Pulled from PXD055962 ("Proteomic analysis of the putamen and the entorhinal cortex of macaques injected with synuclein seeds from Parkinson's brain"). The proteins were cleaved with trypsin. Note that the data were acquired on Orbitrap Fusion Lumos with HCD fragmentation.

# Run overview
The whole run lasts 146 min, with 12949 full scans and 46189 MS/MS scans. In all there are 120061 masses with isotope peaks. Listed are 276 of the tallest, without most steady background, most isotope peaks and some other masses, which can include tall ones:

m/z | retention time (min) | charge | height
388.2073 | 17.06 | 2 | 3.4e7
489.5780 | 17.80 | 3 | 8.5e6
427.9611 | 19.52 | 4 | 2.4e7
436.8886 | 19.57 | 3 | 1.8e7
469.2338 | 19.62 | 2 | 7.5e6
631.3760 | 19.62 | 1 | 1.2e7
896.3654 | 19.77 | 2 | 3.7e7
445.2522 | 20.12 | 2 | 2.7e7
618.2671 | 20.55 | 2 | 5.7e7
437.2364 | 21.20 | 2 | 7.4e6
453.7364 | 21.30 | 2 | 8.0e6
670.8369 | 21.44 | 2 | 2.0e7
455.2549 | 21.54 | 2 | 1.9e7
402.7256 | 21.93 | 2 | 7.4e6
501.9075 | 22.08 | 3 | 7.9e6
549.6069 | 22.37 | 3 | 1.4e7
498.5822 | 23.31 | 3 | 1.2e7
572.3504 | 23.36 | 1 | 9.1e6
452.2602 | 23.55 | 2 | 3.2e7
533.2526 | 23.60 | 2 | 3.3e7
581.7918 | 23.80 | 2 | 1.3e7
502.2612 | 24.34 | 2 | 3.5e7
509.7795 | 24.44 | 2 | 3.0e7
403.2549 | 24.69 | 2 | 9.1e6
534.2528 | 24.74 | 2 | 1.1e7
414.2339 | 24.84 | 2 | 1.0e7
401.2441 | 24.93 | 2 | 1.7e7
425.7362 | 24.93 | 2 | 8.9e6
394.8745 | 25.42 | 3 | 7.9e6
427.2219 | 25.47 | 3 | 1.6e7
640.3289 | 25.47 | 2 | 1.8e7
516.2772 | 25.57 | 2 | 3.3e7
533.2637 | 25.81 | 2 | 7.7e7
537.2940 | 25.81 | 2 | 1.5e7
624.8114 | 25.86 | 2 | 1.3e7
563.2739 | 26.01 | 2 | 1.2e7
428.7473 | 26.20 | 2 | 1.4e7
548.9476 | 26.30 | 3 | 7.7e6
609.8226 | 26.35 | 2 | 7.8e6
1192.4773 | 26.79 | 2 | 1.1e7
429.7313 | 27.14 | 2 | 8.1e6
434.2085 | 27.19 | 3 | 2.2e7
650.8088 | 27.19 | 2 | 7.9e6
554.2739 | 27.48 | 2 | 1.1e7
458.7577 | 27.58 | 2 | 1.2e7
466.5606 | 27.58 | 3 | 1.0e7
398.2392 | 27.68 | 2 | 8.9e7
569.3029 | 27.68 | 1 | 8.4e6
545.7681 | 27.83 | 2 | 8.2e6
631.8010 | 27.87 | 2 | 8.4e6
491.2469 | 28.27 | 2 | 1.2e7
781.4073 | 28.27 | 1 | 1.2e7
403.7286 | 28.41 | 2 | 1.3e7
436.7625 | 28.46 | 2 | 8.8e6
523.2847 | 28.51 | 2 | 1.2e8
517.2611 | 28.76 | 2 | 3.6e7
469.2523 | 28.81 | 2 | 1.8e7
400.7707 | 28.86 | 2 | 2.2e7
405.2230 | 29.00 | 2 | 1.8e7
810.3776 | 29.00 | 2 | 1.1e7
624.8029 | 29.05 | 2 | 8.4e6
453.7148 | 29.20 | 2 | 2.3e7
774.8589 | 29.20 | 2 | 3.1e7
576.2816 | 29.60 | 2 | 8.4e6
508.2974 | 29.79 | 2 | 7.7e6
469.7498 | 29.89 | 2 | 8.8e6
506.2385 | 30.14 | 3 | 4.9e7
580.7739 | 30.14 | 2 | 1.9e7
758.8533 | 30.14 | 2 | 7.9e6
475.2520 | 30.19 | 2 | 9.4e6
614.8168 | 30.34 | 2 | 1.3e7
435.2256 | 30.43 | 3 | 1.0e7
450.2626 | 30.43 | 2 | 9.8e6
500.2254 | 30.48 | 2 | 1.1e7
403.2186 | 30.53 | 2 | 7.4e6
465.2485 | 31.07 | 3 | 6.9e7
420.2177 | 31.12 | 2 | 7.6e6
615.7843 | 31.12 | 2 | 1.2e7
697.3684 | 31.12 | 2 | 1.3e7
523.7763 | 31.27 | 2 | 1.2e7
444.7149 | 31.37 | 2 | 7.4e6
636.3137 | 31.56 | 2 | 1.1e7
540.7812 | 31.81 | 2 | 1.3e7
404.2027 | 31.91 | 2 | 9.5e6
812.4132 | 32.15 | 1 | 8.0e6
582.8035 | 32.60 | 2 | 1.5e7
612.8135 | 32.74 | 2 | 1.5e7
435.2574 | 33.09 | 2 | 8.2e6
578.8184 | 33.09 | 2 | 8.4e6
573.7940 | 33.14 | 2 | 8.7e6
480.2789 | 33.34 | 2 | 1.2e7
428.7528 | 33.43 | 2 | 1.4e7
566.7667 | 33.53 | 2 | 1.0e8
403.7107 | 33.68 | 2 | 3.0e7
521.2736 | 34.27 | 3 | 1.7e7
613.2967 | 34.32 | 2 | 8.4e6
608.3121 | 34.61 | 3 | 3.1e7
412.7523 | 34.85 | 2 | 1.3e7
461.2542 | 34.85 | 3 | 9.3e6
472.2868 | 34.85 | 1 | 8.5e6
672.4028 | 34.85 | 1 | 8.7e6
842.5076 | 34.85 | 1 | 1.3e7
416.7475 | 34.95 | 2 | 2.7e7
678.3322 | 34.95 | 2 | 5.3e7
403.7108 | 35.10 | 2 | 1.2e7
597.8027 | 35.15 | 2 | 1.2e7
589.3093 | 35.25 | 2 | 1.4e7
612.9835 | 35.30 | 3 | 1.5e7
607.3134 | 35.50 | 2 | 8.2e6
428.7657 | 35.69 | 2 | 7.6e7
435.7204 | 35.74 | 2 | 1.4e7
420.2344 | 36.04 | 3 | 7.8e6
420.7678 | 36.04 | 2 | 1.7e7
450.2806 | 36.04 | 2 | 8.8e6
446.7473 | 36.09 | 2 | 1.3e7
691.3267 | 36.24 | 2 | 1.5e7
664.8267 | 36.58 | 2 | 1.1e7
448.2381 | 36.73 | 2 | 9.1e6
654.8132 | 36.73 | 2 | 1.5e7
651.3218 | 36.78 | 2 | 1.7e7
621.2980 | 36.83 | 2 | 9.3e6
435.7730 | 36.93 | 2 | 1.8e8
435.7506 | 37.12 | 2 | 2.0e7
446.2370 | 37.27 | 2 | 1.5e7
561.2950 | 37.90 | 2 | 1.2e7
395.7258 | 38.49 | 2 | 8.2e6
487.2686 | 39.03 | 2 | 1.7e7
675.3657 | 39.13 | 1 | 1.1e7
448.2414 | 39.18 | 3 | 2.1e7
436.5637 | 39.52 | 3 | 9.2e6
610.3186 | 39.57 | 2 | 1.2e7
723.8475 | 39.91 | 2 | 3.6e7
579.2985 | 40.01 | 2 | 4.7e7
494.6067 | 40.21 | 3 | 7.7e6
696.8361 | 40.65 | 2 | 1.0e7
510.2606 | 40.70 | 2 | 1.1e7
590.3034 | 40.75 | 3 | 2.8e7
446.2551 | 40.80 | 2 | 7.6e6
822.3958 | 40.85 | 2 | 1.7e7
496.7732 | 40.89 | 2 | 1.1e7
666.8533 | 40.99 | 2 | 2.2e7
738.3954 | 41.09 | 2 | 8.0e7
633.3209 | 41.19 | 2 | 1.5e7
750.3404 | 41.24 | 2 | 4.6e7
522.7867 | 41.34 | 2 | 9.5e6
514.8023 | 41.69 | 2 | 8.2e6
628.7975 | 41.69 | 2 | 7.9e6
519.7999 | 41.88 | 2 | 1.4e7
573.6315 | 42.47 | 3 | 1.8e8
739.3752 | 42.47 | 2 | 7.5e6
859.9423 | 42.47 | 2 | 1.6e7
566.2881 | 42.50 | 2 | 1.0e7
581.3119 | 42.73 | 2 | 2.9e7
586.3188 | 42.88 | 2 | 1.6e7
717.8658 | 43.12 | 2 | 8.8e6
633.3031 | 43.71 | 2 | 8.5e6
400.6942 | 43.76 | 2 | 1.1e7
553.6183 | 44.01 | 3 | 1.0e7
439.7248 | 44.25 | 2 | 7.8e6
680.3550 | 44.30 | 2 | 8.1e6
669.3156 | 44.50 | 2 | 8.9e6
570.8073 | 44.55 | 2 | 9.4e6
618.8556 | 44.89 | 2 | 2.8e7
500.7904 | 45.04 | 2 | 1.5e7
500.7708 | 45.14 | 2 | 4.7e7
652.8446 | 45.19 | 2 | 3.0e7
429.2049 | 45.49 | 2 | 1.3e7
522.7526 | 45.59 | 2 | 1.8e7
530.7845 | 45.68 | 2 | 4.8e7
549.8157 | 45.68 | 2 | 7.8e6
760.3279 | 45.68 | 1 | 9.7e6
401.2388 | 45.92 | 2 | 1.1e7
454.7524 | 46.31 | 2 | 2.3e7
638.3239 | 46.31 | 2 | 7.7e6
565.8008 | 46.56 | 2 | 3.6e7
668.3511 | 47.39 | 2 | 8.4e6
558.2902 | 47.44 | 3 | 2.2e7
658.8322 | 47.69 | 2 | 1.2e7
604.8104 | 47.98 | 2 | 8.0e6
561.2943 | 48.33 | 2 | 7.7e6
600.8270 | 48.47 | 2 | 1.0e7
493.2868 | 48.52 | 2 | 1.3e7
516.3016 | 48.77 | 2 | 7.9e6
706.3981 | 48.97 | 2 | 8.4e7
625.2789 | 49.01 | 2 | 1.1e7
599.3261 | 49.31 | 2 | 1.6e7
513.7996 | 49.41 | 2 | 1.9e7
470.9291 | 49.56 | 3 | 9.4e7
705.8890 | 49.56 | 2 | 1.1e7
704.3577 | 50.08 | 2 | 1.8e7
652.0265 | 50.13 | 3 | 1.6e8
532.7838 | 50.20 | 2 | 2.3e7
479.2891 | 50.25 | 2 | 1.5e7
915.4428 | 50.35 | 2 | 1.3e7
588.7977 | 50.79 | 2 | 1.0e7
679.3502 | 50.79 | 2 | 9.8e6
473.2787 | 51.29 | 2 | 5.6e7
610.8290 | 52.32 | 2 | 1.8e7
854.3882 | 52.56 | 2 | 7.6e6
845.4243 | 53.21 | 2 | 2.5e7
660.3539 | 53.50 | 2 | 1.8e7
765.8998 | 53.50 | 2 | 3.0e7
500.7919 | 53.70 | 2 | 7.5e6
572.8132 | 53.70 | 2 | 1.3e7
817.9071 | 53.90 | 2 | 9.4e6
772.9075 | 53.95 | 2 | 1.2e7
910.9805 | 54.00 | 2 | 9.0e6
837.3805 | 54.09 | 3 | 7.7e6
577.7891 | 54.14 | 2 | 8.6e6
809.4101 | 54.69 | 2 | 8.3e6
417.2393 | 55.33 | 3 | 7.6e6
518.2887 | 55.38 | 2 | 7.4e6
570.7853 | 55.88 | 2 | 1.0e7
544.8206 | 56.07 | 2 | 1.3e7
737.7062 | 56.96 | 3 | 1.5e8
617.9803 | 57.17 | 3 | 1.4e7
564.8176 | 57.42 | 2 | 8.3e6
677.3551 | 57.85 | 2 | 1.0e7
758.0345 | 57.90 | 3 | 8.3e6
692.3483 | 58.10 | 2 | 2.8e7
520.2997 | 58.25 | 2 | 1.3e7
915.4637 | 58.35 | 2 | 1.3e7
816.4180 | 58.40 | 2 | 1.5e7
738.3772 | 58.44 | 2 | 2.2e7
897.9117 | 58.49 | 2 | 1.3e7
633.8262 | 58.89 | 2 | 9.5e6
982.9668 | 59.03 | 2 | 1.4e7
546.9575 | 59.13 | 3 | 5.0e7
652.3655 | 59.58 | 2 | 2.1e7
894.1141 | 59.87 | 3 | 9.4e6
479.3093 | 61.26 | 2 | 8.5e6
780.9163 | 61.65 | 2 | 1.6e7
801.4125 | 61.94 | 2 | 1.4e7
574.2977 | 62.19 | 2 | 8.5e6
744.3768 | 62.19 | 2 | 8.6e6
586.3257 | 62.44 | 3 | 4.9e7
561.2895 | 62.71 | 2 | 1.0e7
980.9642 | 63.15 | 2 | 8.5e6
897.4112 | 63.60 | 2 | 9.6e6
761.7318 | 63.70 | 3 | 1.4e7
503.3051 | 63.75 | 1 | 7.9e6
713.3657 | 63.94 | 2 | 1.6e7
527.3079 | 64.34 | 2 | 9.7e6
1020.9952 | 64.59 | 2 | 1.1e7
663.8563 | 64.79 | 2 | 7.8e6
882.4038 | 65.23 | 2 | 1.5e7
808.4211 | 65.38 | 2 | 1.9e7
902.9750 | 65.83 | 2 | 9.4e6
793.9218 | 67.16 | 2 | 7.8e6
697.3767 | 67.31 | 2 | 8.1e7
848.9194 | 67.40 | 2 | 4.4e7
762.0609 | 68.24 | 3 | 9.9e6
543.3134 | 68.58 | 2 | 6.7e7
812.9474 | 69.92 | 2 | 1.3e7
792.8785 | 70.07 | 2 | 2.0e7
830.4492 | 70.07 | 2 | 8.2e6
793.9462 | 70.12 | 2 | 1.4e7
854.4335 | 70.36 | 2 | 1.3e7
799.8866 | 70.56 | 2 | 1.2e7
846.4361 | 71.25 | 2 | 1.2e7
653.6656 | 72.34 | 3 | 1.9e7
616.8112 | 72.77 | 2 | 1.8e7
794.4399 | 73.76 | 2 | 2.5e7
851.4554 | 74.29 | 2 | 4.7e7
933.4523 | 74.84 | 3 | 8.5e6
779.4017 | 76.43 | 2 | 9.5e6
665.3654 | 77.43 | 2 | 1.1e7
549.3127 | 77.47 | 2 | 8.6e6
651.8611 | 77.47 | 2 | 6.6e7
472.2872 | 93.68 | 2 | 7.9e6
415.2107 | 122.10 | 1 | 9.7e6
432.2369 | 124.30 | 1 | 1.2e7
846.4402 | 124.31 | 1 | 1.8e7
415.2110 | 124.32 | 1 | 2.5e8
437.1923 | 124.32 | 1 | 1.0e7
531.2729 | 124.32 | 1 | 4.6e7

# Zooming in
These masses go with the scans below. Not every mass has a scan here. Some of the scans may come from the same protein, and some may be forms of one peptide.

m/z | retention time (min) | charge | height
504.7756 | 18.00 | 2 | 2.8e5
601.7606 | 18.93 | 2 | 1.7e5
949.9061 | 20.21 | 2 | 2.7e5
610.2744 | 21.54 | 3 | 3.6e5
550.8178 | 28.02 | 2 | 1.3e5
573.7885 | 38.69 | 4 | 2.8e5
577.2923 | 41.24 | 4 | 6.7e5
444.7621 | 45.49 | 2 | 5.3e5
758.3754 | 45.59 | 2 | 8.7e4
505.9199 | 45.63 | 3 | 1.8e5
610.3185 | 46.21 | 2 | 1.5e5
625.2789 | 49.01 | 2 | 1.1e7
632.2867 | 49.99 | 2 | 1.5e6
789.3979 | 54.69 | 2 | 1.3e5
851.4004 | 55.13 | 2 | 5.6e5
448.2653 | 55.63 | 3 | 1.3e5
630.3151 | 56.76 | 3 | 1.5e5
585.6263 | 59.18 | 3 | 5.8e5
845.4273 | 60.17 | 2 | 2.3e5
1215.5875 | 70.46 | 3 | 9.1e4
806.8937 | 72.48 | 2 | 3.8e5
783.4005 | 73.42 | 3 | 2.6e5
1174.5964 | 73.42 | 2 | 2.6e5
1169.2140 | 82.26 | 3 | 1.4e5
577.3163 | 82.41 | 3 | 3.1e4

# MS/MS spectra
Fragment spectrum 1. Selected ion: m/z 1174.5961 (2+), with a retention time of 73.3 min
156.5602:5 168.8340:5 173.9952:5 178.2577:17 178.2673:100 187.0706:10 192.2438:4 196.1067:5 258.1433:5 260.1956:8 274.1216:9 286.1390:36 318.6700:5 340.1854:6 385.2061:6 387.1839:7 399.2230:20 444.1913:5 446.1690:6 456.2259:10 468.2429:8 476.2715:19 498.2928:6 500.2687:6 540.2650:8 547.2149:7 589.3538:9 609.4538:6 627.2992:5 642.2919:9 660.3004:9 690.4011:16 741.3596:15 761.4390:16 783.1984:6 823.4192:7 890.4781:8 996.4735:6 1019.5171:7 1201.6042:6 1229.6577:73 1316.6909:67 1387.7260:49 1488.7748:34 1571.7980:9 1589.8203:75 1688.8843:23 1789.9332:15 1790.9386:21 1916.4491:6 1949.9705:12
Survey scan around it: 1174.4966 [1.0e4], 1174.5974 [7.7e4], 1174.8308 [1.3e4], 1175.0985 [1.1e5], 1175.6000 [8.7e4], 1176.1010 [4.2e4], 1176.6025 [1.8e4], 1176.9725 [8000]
Suggested sequence: GEVLC[Carbamidomethyl]TVTTASPLEEATLSELK, almost certain
Source protein: ATP synthase peripheral stalk subunit OSCP, mitochondrial (A0A096NJ86, Papio anubis)
Fragment matches: 187.0706 is b2, 258.1433 is a3, 260.1956 is y2, 274.1216 is int. LC[Carbamidomethyl], 286.1390 is b3, 340.1854 is int. PLE, 399.2230 is b4, 476.2715 is y4, 540.2650 is int. PLEEA, 589.3538 is y5, 642.2919 is b6-H2O, 660.3004 is b6, 690.4011 is y6, 741.3596 is b7-H2O, 761.4390 is y7, 890.4781 is y8, 1019.5171 is y9, 1229.6577 is y11, 1316.6909 is y12, 1387.7260 is y13, 1488.7748 is y14, 1571.7980 is y15-H2O, 1589.8203 is y15, 1688.8843 is y16, 1789.9332 is y17, 1790.9386 is y17+i, 1949.9705 is y18

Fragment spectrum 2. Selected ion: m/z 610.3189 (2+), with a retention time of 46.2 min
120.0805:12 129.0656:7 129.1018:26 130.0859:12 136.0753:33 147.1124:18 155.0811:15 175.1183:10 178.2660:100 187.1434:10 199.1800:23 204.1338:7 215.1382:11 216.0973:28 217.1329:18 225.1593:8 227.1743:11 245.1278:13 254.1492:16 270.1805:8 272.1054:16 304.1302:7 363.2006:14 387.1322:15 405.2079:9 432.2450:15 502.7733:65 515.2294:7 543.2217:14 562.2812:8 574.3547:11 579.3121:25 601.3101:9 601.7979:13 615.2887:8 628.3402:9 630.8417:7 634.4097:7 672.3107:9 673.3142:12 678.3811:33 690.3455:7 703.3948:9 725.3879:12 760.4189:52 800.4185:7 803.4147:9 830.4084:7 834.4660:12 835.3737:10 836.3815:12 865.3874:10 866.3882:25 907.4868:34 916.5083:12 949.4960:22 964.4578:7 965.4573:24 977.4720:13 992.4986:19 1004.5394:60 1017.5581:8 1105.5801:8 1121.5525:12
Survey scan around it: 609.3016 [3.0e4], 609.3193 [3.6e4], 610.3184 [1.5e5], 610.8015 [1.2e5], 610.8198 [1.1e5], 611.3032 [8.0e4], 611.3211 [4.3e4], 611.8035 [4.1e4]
Suggested sequence: TNPFGESGGIIK, almost certain
Source protein: DCC-interacting protein 13-alpha (APPL1, A0A096MVI7, Papio anubis)
Fragment matches: 120.0805 is imm(F), 129.1018 is y1-H2O, 130.0859 is y1-NH3, 147.1124 is y1, 216.0973 is b2, 502.7733 is y10^2, 574.3547 is y6, 601.3101 is p-H2O^2, 703.3948 is y7, 760.4189 is y8, 907.4868 is y9, 1004.5394 is y10

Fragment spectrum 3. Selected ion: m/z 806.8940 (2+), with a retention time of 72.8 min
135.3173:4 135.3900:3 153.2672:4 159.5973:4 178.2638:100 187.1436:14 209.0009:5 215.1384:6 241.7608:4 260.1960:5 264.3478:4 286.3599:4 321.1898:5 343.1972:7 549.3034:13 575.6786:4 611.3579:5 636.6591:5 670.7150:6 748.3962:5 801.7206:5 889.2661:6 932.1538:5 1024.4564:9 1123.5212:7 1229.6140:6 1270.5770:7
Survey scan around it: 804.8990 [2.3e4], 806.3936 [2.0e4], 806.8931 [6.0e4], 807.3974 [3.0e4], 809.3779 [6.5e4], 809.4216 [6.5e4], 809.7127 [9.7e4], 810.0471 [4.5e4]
Suggested sequence: unassigned

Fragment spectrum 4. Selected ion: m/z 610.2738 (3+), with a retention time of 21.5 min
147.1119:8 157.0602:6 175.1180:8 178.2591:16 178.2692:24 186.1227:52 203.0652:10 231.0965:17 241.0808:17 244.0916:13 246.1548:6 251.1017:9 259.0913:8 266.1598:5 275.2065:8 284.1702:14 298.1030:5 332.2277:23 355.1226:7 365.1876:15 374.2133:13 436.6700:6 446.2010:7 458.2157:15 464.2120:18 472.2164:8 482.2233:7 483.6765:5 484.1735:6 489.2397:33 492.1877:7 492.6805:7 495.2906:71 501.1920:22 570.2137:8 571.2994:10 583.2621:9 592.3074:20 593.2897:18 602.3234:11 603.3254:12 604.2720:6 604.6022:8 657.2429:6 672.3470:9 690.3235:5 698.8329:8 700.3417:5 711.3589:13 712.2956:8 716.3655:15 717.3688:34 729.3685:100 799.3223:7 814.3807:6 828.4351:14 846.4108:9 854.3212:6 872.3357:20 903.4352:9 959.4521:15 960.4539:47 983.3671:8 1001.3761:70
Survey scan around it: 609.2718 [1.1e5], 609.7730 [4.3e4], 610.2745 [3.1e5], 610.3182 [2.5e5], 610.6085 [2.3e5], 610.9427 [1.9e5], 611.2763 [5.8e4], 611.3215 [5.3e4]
Suggested sequence: SDTEHSTNEVGTLC[Propionamide]HK, highly likely
Source protein: Oxidation resistance protein 1 (OXR1, A0A2I3N8P9, Papio anubis)
Fragment matches: 147.1119 is y1, 203.0652 is b2, 266.1598 is y2-H2O, 284.1702 is y2, 365.1876 is y6^2, 436.6700 is b8^2, 446.2010 is int. GTLC[Propionamide], 458.2157 is y3, 492.1877 is b9-H2O^2, 492.6805 is b9-NH3^2, 501.1920 is b9^2, 570.2137 is b5, 571.2994 is y4, 604.2720 is p-H2O^3, 604.6022 is p-NH3^3, 657.2429 is b6, 672.3470 is y5, 690.3235 is y12-NH3^2, 698.8329 is y12^2, 711.3589 is y6-H2O, 729.3685 is y6, 828.4351 is y7, 854.3212 is b8-H2O, 872.3357 is b8, 983.3671 is b9-H2O, 1001.3761 is b9

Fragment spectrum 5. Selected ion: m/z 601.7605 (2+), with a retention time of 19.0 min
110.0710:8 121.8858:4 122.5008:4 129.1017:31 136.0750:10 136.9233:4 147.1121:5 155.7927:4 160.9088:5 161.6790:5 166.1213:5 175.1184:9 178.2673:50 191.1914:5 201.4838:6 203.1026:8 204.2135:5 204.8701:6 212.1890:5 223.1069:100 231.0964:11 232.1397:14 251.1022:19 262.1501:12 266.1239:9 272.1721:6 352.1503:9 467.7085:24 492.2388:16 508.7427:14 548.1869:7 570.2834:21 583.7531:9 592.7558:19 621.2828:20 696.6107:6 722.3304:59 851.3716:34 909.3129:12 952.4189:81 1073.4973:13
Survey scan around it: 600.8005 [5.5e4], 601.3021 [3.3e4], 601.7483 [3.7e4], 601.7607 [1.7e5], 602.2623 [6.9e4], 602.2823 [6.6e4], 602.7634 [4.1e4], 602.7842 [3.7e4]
Suggested sequence: SYTETETESR, almost certain
Source protein: Ankyrin 2 (ANK2, A0A2I3MZ30, Papio anubis)
Fragment matches: 136.0750 is imm(Y), 175.1184 is y1, 203.1026 is int. TE-CO, 223.1069 is a2, 231.0964 is int. TE, 251.1022 is b2, 262.1501 is y2, 352.1503 is b3, 467.7085 is y8-H2O^2, 492.2388 is y4, 592.7558 is p-H2O^2, 621.2828 is y5, 722.3304 is y6, 851.3716 is y7, 952.4189 is y8

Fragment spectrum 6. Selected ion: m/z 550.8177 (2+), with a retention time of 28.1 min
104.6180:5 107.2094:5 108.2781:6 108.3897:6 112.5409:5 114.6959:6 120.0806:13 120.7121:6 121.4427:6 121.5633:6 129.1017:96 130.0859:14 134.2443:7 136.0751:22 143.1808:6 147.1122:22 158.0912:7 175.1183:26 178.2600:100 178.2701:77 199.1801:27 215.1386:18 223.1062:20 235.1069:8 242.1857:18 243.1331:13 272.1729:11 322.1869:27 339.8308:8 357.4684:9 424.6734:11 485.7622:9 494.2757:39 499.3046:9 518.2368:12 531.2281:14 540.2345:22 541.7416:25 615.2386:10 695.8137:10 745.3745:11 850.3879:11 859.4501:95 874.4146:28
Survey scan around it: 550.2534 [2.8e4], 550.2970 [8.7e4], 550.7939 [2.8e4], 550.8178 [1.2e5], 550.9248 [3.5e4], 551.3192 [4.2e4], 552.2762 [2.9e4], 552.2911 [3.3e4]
Suggested sequence: no reliable match

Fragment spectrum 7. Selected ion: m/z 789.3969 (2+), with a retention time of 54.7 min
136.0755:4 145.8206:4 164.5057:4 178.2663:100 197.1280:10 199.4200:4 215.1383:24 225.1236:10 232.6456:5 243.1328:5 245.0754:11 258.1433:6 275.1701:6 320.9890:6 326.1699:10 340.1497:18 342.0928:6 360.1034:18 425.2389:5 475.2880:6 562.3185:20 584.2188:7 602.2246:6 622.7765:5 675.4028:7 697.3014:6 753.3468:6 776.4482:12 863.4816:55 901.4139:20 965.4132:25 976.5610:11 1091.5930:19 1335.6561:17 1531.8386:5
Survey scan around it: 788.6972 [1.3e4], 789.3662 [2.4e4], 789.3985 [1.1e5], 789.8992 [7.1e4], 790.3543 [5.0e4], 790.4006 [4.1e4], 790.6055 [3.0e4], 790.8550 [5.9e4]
Suggested sequence: ELDEDISTISSIQK, almost certain
Source protein: Ankyrin 2 (ANK2, A0A2I3MZ30, Papio anubis)
Fragment matches: 215.1383 is a2, 225.1236 is b2-H2O, 243.1328 is b2, 245.0754 is int. DE, 258.1433 is y2-NH3, 275.1701 is y2, 340.1497 is b3-H2O, 342.0928 is int. DED-H2O, 360.1034 is int. DED, 475.2880 is y4, 562.3185 is y5, 584.2188 is b5-H2O, 602.2246 is b5, 675.4028 is y6, 697.3014 is b6-H2O, 776.4482 is y7, 863.4816 is y8, 976.5610 is y9, 1091.5930 is y10, 1335.6561 is y12

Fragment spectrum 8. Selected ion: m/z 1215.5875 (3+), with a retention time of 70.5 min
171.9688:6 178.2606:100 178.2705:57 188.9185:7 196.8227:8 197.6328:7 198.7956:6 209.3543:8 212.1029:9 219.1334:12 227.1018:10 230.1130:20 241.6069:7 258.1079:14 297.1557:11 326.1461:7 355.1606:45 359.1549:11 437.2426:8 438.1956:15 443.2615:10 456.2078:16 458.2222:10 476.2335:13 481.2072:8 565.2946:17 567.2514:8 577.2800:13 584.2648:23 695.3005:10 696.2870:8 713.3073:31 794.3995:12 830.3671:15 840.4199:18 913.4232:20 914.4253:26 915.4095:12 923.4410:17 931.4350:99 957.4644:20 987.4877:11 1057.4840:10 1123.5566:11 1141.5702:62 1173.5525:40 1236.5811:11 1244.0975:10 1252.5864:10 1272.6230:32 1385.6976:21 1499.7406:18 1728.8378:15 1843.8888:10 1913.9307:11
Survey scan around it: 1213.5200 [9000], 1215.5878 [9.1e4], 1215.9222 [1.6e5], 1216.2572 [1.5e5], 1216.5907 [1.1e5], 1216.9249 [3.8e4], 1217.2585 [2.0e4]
Suggested sequence: VGGTKPAGGDFGEVLNSAANASATTTEPLPEQTQESL, highly likely
Source protein: Tumor protein D52 (TPD52, A0A2I3M0G7, Papio anubis)
Fragment matches: 212.1029 is int. QT-H2O, 219.1334 is y2, 227.1018 is int. EP, 230.1130 is int. QT, 258.1079 is int. EQ, 297.1557 is b4-H2O, 355.1606 is int. PEQ, 359.1549 is int. EQT, 443.2615 is b5, 456.2078 is int. PEQT, 458.2222 is y4-H2O, 476.2335 is y4, 565.2946 is int. PLPEQ, 577.2800 is y5, 584.2648 is int. PEQTQ, 713.3073 is int. PEQTQE, 840.4199 is b10, 913.4232 is y8-H2O, 931.4350 is y8, 957.4644 is b21^2, 987.4877 is b11, 1123.5566 is y10-H2O, 1141.5702 is y10, 1173.5525 is b13, 1244.0975 is b27-NH3^2, 1252.5864 is b27^2, 1272.6230 is b14, 1385.6976 is b15, 1499.7406 is b16, 1728.8378 is b19, 1913.9307 is b21

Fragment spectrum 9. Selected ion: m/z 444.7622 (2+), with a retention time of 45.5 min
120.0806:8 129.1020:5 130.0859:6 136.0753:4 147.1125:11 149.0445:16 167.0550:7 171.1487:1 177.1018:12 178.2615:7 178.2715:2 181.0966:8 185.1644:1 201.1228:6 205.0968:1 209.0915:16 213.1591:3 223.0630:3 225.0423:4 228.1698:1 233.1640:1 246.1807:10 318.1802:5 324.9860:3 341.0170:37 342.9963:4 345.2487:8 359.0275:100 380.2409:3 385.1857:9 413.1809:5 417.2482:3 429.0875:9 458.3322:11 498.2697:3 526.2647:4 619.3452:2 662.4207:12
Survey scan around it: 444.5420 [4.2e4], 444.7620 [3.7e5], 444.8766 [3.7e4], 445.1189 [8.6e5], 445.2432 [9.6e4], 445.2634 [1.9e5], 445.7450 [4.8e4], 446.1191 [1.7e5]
Suggested sequence: EPGFIVVK, almost certain
Source protein: Oxidation resistance protein 1 (OXR1, A0A2I3N8P9, Papio anubis)
Fragment matches: 120.0806 is imm(F), 129.1020 is y1-H2O, 130.0859 is y1-NH3, 147.1125 is y1, 209.0915 is b2-H2O, 228.1698 is y2-H2O, 246.1807 is y2, 318.1802 is int. GFI, 345.2487 is y3, 380.2409 is y7^2, 413.1809 is b4-H2O, 417.2482 is int. GFIV, 458.3322 is y4, 526.2647 is b5-H2O, 662.4207 is y6

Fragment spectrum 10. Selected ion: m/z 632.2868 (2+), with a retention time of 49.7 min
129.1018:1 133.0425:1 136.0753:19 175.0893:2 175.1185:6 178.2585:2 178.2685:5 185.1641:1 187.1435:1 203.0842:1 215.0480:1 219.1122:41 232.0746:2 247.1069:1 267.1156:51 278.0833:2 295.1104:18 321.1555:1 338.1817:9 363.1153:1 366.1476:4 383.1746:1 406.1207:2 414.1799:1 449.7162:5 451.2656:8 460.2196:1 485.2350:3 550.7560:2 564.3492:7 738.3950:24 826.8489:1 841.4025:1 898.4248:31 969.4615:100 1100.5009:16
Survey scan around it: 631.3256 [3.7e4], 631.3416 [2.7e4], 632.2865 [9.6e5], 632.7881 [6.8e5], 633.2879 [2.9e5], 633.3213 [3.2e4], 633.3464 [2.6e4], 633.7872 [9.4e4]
Suggested sequence: YMAC[Carbamidomethyl]C[Propionamide]LLYR, highly likely
Source protein: Tubulin alpha chain (A0A096P3B3, Papio anubis)
Fragment matches: 133.0425 is imm(C(cam)), 136.0753 is imm(Y), 175.0893 is int. MA-CO, 175.1185 is y1, 203.0842 is int. MA, 232.0746 is int. AC[Carbamidomethyl], 267.1156 is a2, 295.1104 is b2, 321.1555 is y2-NH3, 338.1817 is y2, 363.1153 is int. MAC[Carbamidomethyl], 366.1476 is b3, 406.1207 is int. AC[Carbamidomethyl]C[Propionamide], 449.7162 is y6^2, 451.2656 is y3, 485.2350 is y7^2, 550.7560 is y8^2, 564.3492 is y4, 738.3950 is y5, 898.4248 is y6, 969.4615 is y7, 1100.5009 is y8

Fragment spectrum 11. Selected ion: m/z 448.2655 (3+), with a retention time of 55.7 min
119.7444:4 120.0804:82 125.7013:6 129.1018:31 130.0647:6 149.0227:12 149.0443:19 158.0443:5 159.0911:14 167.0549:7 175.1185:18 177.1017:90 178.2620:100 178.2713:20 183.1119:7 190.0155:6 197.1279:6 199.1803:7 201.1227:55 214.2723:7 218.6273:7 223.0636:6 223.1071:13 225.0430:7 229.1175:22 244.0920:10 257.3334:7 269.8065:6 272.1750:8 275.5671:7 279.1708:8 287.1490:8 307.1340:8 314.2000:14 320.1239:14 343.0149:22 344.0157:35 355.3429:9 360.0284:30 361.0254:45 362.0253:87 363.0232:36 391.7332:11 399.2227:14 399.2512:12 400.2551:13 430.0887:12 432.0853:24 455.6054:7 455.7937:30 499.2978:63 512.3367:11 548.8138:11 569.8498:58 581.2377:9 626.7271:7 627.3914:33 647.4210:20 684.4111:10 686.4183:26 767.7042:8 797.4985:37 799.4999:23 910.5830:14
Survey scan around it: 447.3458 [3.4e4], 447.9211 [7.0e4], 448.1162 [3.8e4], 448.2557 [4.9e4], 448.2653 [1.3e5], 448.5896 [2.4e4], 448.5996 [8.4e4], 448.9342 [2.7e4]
Suggested sequence: GFDILGIKPVQR, almost certain
Source protein: Arginine--tRNA ligase, cytoplasmic (RARS1, A0A096MLR0, Papio anubis)
Fragment matches: 120.0804 is imm(F), 175.1185 is y1, 177.1017 is a2, 314.2000 is y5^2, 320.1239 is b3, 399.2227 is int. DILG, 399.2512 is y7^2, 455.7937 is y8^2, 499.2978 is y4, 512.3367 is y9^2, 569.8498 is y10^2, 627.3914 is y5, 797.4985 is y7, 910.5830 is y8

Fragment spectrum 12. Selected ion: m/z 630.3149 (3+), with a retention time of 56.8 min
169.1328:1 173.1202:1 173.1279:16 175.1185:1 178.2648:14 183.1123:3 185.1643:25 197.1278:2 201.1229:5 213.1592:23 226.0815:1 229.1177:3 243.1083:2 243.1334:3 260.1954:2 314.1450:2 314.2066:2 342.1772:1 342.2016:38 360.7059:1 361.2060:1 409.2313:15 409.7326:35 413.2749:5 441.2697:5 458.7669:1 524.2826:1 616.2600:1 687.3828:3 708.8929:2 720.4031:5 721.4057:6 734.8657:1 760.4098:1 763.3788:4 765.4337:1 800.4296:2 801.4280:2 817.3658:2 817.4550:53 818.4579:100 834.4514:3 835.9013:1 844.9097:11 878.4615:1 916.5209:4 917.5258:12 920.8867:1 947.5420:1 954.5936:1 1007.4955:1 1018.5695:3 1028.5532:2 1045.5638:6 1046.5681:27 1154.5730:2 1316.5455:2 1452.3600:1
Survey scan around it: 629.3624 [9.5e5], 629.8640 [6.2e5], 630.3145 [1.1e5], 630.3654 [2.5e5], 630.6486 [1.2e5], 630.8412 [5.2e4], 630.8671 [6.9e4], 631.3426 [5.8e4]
Suggested sequence: SIYGEK[Carbamidomethyl]FEDENFILK, less likely or SIYGE[Carbamidomethyl]KFEDENFILK, less likely
These differ only in where the modification sits.
Source protein: Peptidyl-prolyl cis-trans isomerase A (PPIA, P62941, Papio anubis), if the peptide is right
Fragment matches under the best match: 173.1279 is a2, 183.1123 is b2-H2O, 201.1229 is b2, 260.1954 is y2, 734.8657 is y11^2, 763.3788 is y12^2, 835.9013 is y13-H2O^2, 844.9097 is y13^2, 878.4615 is y7, 1007.4955 is y8, 1154.5730 is y9

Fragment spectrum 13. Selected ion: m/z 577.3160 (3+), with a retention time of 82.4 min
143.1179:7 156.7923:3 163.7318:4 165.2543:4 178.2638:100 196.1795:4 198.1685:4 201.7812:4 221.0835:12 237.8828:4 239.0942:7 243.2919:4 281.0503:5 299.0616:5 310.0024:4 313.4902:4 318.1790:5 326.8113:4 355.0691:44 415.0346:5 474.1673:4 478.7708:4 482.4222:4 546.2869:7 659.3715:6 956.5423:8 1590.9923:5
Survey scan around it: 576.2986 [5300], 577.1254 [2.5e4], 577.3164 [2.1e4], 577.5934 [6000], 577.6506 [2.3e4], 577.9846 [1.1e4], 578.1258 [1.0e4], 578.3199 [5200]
Suggested sequence: not identified

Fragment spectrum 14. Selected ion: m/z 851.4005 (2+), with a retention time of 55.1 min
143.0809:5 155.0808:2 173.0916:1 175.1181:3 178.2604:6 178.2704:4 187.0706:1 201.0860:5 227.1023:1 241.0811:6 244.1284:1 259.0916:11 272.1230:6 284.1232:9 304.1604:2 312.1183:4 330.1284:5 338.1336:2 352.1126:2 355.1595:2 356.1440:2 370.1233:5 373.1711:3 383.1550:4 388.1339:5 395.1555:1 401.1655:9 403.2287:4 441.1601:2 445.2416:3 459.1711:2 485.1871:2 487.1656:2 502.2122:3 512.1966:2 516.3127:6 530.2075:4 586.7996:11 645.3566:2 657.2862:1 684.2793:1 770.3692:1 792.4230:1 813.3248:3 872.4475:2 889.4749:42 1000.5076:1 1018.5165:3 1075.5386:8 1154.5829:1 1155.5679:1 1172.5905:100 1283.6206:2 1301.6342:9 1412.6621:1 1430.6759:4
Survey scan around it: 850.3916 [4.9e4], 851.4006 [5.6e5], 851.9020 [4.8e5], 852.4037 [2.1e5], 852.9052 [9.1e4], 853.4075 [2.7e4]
Suggested sequence: AAEEEPGEPFEIVER, almost certain
Source protein: Ankyrin 2 (ANK2, A0A2I3MZ30, Papio anubis)
Fragment matches: 143.0809 is b2, 155.0808 is int. PG, 173.0916 is int. AE-CO, 175.1181 is y1, 187.0706 is int. GE, 201.0860 is int. AE, 227.1023 is int. EP, 241.0811 is int. EE-H2O, 244.1284 is a3, 259.0916 is int. EE, 272.1230 is b3, 284.1232 is int. EPG, 304.1604 is y2, 312.1183 is int. AEE-H2O, 330.1284 is int. AEE, 338.1336 is int. EEP-H2O, 356.1440 is int. EEP, 370.1233 is int. EEE-H2O, 373.1711 is a4, 383.1550 is b4-H2O, 388.1339 is int. EEE, 401.1655 is b4, 403.2287 is y3, 445.2416 is y7^2, 459.1711 is int. AEEE, 485.1871 is int. EEEP, 502.2122 is a5, 512.1966 is b5-H2O, 516.3127 is y4, 530.2075 is b5, 586.7996 is y10^2, 645.3566 is y5, 657.2862 is int. PGEPFE, 684.2793 is b7, 792.4230 is y6, 813.3248 is b8, 872.4475 is y7-NH3, 889.4749 is y7, 1000.5076 is y8-H2O, 1018.5165 is y8, 1075.5386 is y9, 1154.5829 is y10-H2O, 1155.5679 is y10-NH3, 1172.5905 is y10, 1283.6206 is y11-H2O, 1301.6342 is y11, 1412.6621 is y12-H2O, 1430.6759 is y12

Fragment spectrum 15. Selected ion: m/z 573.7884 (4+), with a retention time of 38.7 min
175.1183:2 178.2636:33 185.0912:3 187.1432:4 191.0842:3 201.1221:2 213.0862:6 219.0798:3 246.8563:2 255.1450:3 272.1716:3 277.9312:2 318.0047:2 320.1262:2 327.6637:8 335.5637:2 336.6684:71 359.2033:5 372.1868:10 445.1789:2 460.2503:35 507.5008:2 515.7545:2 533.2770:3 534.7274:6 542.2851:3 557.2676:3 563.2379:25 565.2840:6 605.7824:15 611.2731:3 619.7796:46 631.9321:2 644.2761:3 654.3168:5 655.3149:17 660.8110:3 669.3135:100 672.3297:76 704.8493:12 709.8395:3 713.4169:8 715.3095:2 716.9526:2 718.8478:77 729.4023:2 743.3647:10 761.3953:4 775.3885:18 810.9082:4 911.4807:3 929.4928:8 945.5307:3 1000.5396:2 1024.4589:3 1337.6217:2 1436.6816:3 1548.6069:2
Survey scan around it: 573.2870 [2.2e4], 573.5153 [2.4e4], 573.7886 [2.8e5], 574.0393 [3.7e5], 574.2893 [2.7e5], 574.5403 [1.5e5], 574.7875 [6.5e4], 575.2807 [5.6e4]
Suggested sequence: SGYHQAASEHGLVVIAPDTSPR, almost certain
Source protein: S-formylglutathione hydrolase (ESD, A0A096MM92, Papio anubis)
Fragment matches: 175.1183 is y1, 185.0912 is int. SP, 213.0862 is int. PD, 255.1450 is y2-NH3, 272.1716 is y2, 327.6637 is y6-H2O^2, 336.6684 is y6^2, 359.2033 is y3, 372.1868 is y7^2, 445.1789 is b4, 460.2503 is y4, 534.7274 is b10^2, 557.2676 is y5-H2O, 563.2379 is b11^2, 619.7796 is b12^2, 644.2761 is b6, 654.3168 is y6-H2O, 669.3135 is b13^2, 672.3297 is y6, 709.8395 is b14-H2O^2, 715.3095 is b7, 718.8478 is b14^2, 743.3647 is y7, 775.3885 is b15^2, 810.9082 is b16^2, 1337.6217 is b13, 1436.6816 is b14

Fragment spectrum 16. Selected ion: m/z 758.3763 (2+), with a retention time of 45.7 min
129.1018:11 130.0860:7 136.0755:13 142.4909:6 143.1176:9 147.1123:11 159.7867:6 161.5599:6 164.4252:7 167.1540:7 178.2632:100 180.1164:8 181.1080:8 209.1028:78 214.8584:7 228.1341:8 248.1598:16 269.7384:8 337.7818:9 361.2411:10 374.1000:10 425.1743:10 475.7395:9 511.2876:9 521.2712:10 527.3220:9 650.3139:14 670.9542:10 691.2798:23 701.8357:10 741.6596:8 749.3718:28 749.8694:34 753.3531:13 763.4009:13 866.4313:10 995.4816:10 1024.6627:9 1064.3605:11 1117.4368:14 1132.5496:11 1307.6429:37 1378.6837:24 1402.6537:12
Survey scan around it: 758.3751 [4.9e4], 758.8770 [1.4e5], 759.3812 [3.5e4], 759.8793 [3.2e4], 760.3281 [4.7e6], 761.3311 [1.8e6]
Suggested sequence: HATDTNLIEC[Carbamidomethyl]LTK, almost certain
Source protein: Ankyrin 2 (ANK2, A0A2I3MZ30, Papio anubis)
Fragment matches: 129.1018 is y1-H2O, 130.0860 is y1-NH3, 147.1123 is y1, 181.1080 is a2, 209.1028 is b2, 228.1341 is int. NL, 248.1598 is y2, 361.2411 is y3, 425.1743 is b4, 521.2712 is y4, 650.3139 is y5, 749.3718 is p-H2O^2, 749.8694 is p-NH3^2, 753.3531 is b7, 763.4009 is y6, 866.4313 is b8, 995.4816 is b9, 1307.6429 is y11, 1378.6837 is y12

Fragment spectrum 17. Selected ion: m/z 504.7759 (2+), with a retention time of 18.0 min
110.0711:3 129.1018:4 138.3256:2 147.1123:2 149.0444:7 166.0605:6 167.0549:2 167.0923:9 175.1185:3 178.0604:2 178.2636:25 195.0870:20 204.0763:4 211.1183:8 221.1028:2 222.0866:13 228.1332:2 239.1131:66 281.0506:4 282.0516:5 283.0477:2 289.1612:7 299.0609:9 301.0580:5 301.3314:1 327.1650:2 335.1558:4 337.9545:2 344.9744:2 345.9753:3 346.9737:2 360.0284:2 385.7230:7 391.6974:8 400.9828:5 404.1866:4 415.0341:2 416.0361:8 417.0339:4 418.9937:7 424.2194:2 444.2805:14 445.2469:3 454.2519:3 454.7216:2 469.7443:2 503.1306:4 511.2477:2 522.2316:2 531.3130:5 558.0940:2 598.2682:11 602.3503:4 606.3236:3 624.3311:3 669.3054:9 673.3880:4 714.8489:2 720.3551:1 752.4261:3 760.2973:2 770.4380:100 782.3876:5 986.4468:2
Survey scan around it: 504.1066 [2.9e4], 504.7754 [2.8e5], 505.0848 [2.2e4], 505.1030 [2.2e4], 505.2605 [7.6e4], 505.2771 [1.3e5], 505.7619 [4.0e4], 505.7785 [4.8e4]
Suggested sequence: THPAASPSLK, almost certain
Source protein: Ankyrin 2 (ANK2, A0A2I3MZ30, Papio anubis)
Fragment matches: 110.0711 is imm(H), 129.1018 is y1-H2O, 147.1123 is y1, 211.1183 is a2, 221.1028 is b2-H2O, 239.1131 is b2, 327.1650 is int. PAAS, 385.7230 is y8^2, 424.2194 is int. PAASP, 444.2805 is y4, 445.2469 is y9-H2O^2, 454.2519 is y9^2, 511.2477 is int. PAASPS, 531.3130 is y5, 602.3503 is y6, 673.3880 is y7, 752.4261 is y8-H2O, 770.4380 is y8

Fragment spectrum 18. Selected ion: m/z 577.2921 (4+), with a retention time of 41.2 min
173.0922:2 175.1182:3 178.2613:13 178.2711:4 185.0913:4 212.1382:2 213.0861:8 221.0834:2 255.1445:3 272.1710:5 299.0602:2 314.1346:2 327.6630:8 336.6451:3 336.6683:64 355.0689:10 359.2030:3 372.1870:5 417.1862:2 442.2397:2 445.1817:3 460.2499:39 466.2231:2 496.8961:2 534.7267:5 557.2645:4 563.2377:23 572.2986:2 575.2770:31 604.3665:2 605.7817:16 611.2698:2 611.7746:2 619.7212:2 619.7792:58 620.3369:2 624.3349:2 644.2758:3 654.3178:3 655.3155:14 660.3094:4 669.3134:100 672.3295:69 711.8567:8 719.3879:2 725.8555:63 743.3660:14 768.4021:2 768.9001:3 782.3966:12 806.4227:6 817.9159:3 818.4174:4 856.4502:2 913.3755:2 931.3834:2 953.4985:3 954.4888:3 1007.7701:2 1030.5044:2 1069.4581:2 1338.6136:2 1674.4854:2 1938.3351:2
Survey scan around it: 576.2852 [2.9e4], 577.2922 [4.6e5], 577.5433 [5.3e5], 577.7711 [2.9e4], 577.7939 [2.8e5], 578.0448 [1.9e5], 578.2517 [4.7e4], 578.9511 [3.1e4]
Suggested sequence: not identified

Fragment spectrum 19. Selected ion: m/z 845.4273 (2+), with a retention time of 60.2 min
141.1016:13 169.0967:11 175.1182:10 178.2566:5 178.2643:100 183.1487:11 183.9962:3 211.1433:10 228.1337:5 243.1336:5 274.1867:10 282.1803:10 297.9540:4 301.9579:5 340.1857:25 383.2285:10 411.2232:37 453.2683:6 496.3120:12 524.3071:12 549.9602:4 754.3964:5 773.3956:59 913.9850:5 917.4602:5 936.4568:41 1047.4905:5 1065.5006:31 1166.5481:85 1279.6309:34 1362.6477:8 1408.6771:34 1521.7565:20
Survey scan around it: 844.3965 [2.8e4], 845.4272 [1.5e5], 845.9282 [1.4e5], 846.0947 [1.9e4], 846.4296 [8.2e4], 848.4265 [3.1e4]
Suggested sequence: APLEITEYPC[Carbamidomethyl]VE[Methyl]VR, highly likely
Source protein: Ankyrin 2 (ANK2, A0A2I3MZ30, Papio anubis)
Fragment matches: 141.1016 is a2, 169.0967 is b2, 175.1182 is y1, 183.1487 is int. PL-CO, 211.1433 is int. PL, 243.1336 is int. LE, 274.1867 is y2, 282.1803 is b3, 340.1857 is int. PLE, 383.2285 is a4, 411.2232 is b4, 453.2683 is int. PLEI, 496.3120 is a5, 524.3071 is b5, 754.3964 is b7, 773.3956 is y6, 917.4602 is b8, 936.4568 is y7, 1047.4905 is y8-H2O, 1065.5006 is y8, 1166.5481 is y9, 1279.6309 is y10, 1408.6771 is y11, 1521.7565 is y12

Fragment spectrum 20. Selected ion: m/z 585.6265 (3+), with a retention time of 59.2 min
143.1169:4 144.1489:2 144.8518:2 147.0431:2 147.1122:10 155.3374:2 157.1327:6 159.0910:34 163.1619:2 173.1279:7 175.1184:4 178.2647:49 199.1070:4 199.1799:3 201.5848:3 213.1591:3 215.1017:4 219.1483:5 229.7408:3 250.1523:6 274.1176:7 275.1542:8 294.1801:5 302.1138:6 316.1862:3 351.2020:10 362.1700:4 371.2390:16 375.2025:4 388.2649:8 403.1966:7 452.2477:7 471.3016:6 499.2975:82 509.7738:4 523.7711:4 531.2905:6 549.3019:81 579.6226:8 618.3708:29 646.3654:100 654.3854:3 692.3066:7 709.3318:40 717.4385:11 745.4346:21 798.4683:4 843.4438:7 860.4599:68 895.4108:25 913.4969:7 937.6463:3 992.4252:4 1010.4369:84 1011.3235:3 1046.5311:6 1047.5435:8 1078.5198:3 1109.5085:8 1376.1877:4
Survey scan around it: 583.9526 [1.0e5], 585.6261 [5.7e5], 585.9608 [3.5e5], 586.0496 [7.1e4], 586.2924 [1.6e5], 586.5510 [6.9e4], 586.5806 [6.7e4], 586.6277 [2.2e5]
Suggested sequence: RTIQFVDWC[Carbamidomethyl]PTGFK, almost certain
Source protein: Tubulin alpha chain (A0A096P3B3, Papio anubis)
Fragment matches: 147.1122 is y1, 159.0910 is imm(W), 199.1070 is int. PT, 215.1017 is int. VD, 250.1523 is b4^2, 274.1176 is int. DW-CO, 275.1542 is y5^2, 294.1801 is y2, 302.1138 is int. DW, 351.2020 is y3, 362.1700 is int. FVD, 371.2390 is b3, 375.2025 is int. QFV, 403.1966 is int. PTGF, 452.2477 is y4, 471.3016 is a4, 499.2975 is b4, 523.7711 is b8^2, 531.2905 is y5-H2O, 549.3019 is y5, 579.6226 is p-H2O^3, 618.3708 is a5, 646.3654 is b5, 692.3066 is y6-NH3, 709.3318 is y6, 717.4385 is a6, 745.4346 is b6, 860.4599 is b7, 895.4108 is y7, 992.4252 is y8-H2O, 1010.4369 is y8, 1046.5311 is b8, 1047.5435 is b8+i, 1109.5085 is y9

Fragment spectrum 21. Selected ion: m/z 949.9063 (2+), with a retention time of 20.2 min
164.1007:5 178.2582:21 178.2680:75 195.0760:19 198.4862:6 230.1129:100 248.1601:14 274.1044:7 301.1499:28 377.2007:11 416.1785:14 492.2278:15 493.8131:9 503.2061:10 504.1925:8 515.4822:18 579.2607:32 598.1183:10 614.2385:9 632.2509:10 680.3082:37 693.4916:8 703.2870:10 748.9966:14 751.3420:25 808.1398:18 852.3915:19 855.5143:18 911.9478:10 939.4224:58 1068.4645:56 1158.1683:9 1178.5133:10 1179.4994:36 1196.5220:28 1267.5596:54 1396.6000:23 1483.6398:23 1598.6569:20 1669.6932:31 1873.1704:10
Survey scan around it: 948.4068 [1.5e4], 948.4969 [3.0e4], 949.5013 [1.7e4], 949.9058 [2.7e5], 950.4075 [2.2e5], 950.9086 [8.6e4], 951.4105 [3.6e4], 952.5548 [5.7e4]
Suggested sequence: TQADSEAQESTATSDETK, almost certain
Source protein: Ankyrin 2 (ANK2, A0A2I3MZ30, Papio anubis)
Fragment matches: 230.1129 is b2, 248.1601 is y2, 274.1044 is int. ADS, 301.1499 is b3, 377.2007 is y3, 416.1785 is b4, 492.2278 is y4, 503.2061 is b5, 579.2607 is y5, 614.2385 is b6-H2O, 632.2509 is b6, 680.3082 is y6, 703.2870 is b7, 751.3420 is y7, 852.3915 is y8, 939.4224 is y9, 1068.4645 is y10, 1178.5133 is y11-H2O, 1179.4994 is y11-NH3, 1196.5220 is y11, 1267.5596 is y12, 1396.6000 is y13, 1483.6398 is y14, 1598.6569 is y15, 1669.6932 is y16

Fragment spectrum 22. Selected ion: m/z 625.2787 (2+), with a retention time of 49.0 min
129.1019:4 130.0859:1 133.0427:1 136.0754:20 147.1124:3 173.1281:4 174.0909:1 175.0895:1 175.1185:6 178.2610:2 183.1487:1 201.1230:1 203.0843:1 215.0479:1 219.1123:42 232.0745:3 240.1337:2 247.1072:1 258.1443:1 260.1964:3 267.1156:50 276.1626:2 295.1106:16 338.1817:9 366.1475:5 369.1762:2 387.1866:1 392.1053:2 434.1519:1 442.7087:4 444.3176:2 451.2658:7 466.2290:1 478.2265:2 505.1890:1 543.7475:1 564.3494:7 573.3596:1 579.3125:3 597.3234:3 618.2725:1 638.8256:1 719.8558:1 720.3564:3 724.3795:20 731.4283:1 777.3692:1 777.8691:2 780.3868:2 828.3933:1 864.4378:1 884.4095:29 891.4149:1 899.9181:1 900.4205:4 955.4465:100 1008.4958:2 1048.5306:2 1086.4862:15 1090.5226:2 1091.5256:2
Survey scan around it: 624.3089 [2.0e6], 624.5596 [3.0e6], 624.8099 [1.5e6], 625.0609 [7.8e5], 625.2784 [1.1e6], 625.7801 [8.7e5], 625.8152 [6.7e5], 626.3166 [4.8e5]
Against scan 10, this peptide measures about 14.02 Da lighter. The peaks in common include that scan's b2, b3, y1, y2, y3 and y4. Moved by the same mass, divided by the ion's charge: that scan's y5 to 724.3795, y6 to 884.4095, y6^2 to 442.7087, y7 to 955.4465, y7^2 to 478.2265.
Suggested sequence: YMAC[Carbamidomethyl]C[Carbamidomethyl]LLYR, almost certain
Source protein: Tubulin alpha chain (A0A096P3B3, Papio anubis)
Fragment matches: 133.0427 is imm(C(cam)), 136.0754 is imm(Y), 175.0895 is int. MA-CO, 175.1185 is y1, 203.0843 is int. MA, 232.0745 is int. AC[Carbamidomethyl], 267.1156 is a2, 295.1106 is b2, 338.1817 is y2, 366.1475 is b3, 392.1053 is int. AC[Carbamidomethyl]C[Carbamidomethyl], 434.1519 is int. C[Carbamidomethyl]C[Carbamidomethyl]L, 442.7087 is y6^2, 451.2658 is y3, 478.2265 is y7^2, 505.1890 is int. AC[Carbamidomethyl]C[Carbamidomethyl]L, 543.7475 is y8^2, 564.3494 is y4, 724.3795 is y5, 884.4095 is y6, 955.4465 is y7, 1086.4862 is y8
Looks chimeric with: EKEPIVGSTDYGKDEDSAEALLK [z=4] - 147.1124 is y1, 258.1443 is b2, 260.1964 is y2, 387.1866 is b3, 444.3176 is y4, 573.3596 is y5, 597.3234 is b5, 731.4283 is y7, 1090.5226 is y10

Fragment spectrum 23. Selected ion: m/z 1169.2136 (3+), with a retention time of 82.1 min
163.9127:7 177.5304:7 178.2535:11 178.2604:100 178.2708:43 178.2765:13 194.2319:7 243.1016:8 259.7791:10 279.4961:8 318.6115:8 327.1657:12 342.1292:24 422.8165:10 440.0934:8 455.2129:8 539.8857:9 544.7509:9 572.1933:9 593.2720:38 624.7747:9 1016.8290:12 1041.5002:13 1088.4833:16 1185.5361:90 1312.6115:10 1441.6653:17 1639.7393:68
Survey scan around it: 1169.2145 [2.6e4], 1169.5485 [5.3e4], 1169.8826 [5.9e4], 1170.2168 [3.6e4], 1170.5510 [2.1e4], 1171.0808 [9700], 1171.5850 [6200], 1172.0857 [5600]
Suggested sequence: LGLGIDEDEVAAEEPSAAVPDEIPPLEGDEDASR, about even
Source protein: Heat shock protein 90 alpha family class B member 1 (HSP90AB1, A0A096NIL6, Papio anubis), if the peptide is right
Fragment matches: 327.1657 is int. PSAA, 342.1292 is int. PDE, 455.2129 is int. PDEI, 544.7509 is y10^2, 593.2720 is y11^2, 1041.5002 is b10, 1088.4833 is y10, 1185.5361 is y11, 1441.6653 is b14, 1639.7393 is y15

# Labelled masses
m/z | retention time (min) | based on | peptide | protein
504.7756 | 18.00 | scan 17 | THPAASPSLK | ANK2
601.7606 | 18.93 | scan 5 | SYTETETESR | ANK2
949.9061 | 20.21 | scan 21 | TQADSEAQESTATSDETK | ANK2
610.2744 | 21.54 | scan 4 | SDTEHSTNEVGTLC[Propionamide]HK | OXR1
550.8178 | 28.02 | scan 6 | no label | -
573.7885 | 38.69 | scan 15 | SGYHQAASEHGLVVIAPDTSPR | ESD
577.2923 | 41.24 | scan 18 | no label | -
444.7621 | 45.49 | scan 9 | EPGFIVVK | OXR1
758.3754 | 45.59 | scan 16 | HATDTNLIEC[Carbamidomethyl]LTK | ANK2
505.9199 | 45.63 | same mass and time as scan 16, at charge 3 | HATDTNLIEC[Carbamidomethyl]LTK | ANK2
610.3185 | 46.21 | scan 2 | TNPFGESGGIIK | APPL1
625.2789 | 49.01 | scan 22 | YMAC[Carbamidomethyl]C[Carbamidomethyl]LLYR | Tubulin alpha chain (A0A096P3B3)
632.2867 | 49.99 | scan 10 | YMAC[Carbamidomethyl]C[Propionamide]LLYR | Tubulin alpha chain (A0A096P3B3)
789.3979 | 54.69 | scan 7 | ELDEDISTISSIQK | ANK2
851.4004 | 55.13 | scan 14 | AAEEEPGEPFEIVER | ANK2
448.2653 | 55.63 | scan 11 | GFDILGIKPVQR | RARS1
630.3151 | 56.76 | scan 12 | SIYGEK[Carbamidomethyl]FEDENFILK (only a guess) | PPIA, if the peptide is right
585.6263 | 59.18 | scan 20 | RTIQFVDWC[Carbamidomethyl]PTGFK | Tubulin alpha chain (A0A096P3B3)
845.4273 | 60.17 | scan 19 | APLEITEYPC[Carbamidomethyl]VE[Methyl]VR | ANK2
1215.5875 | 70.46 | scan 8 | VGGTKPAGGDFGEVLNSAANASATTTEPLPEQTQESL | TPD52
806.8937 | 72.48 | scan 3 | no label | -
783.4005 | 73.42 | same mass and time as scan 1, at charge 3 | GEVLC[Carbamidomethyl]TVTTASPLEEATLSELK | ATP synthase peripheral stalk subunit OSCP, mitochondrial (A0A096NJ86)
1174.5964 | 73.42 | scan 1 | GEVLC[Carbamidomethyl]TVTTASPLEEATLSELK | ATP synthase peripheral stalk subunit OSCP, mitochondrial (A0A096NJ86)
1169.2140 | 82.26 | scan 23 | LGLGIDEDEVAAEEPSAAVPDEIPPLEGDEDASR (uncertain) | HSP90AB1, if the peptide is right
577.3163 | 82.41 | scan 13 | no label | -

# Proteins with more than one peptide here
- Scans 4 and 9: 2 peptides of Oxidation resistance protein 1 (OXR1, A0A2I3N8P9, Papio anubis). These scans cover residues 396-411 and 624-631 of its 873 residues.
- Scans 5, 7, 14, 16, 17, 19 and 21: 7 peptides of Ankyrin 2 (ANK2, A0A2I3MZ30, Papio anubis). These scans cover residues 1567-1581, 1634-1647, 1813-1822, 2371-2388, 2868-2881, 3417-3426 and 3635-3647 of its 4144 residues.
- Scans 10, 20 and 22: 2 peptides of Tubulin alpha chain (A0A096P3B3, Papio anubis). These scans cover residues 312-320 and 339-352 of its 449 residues.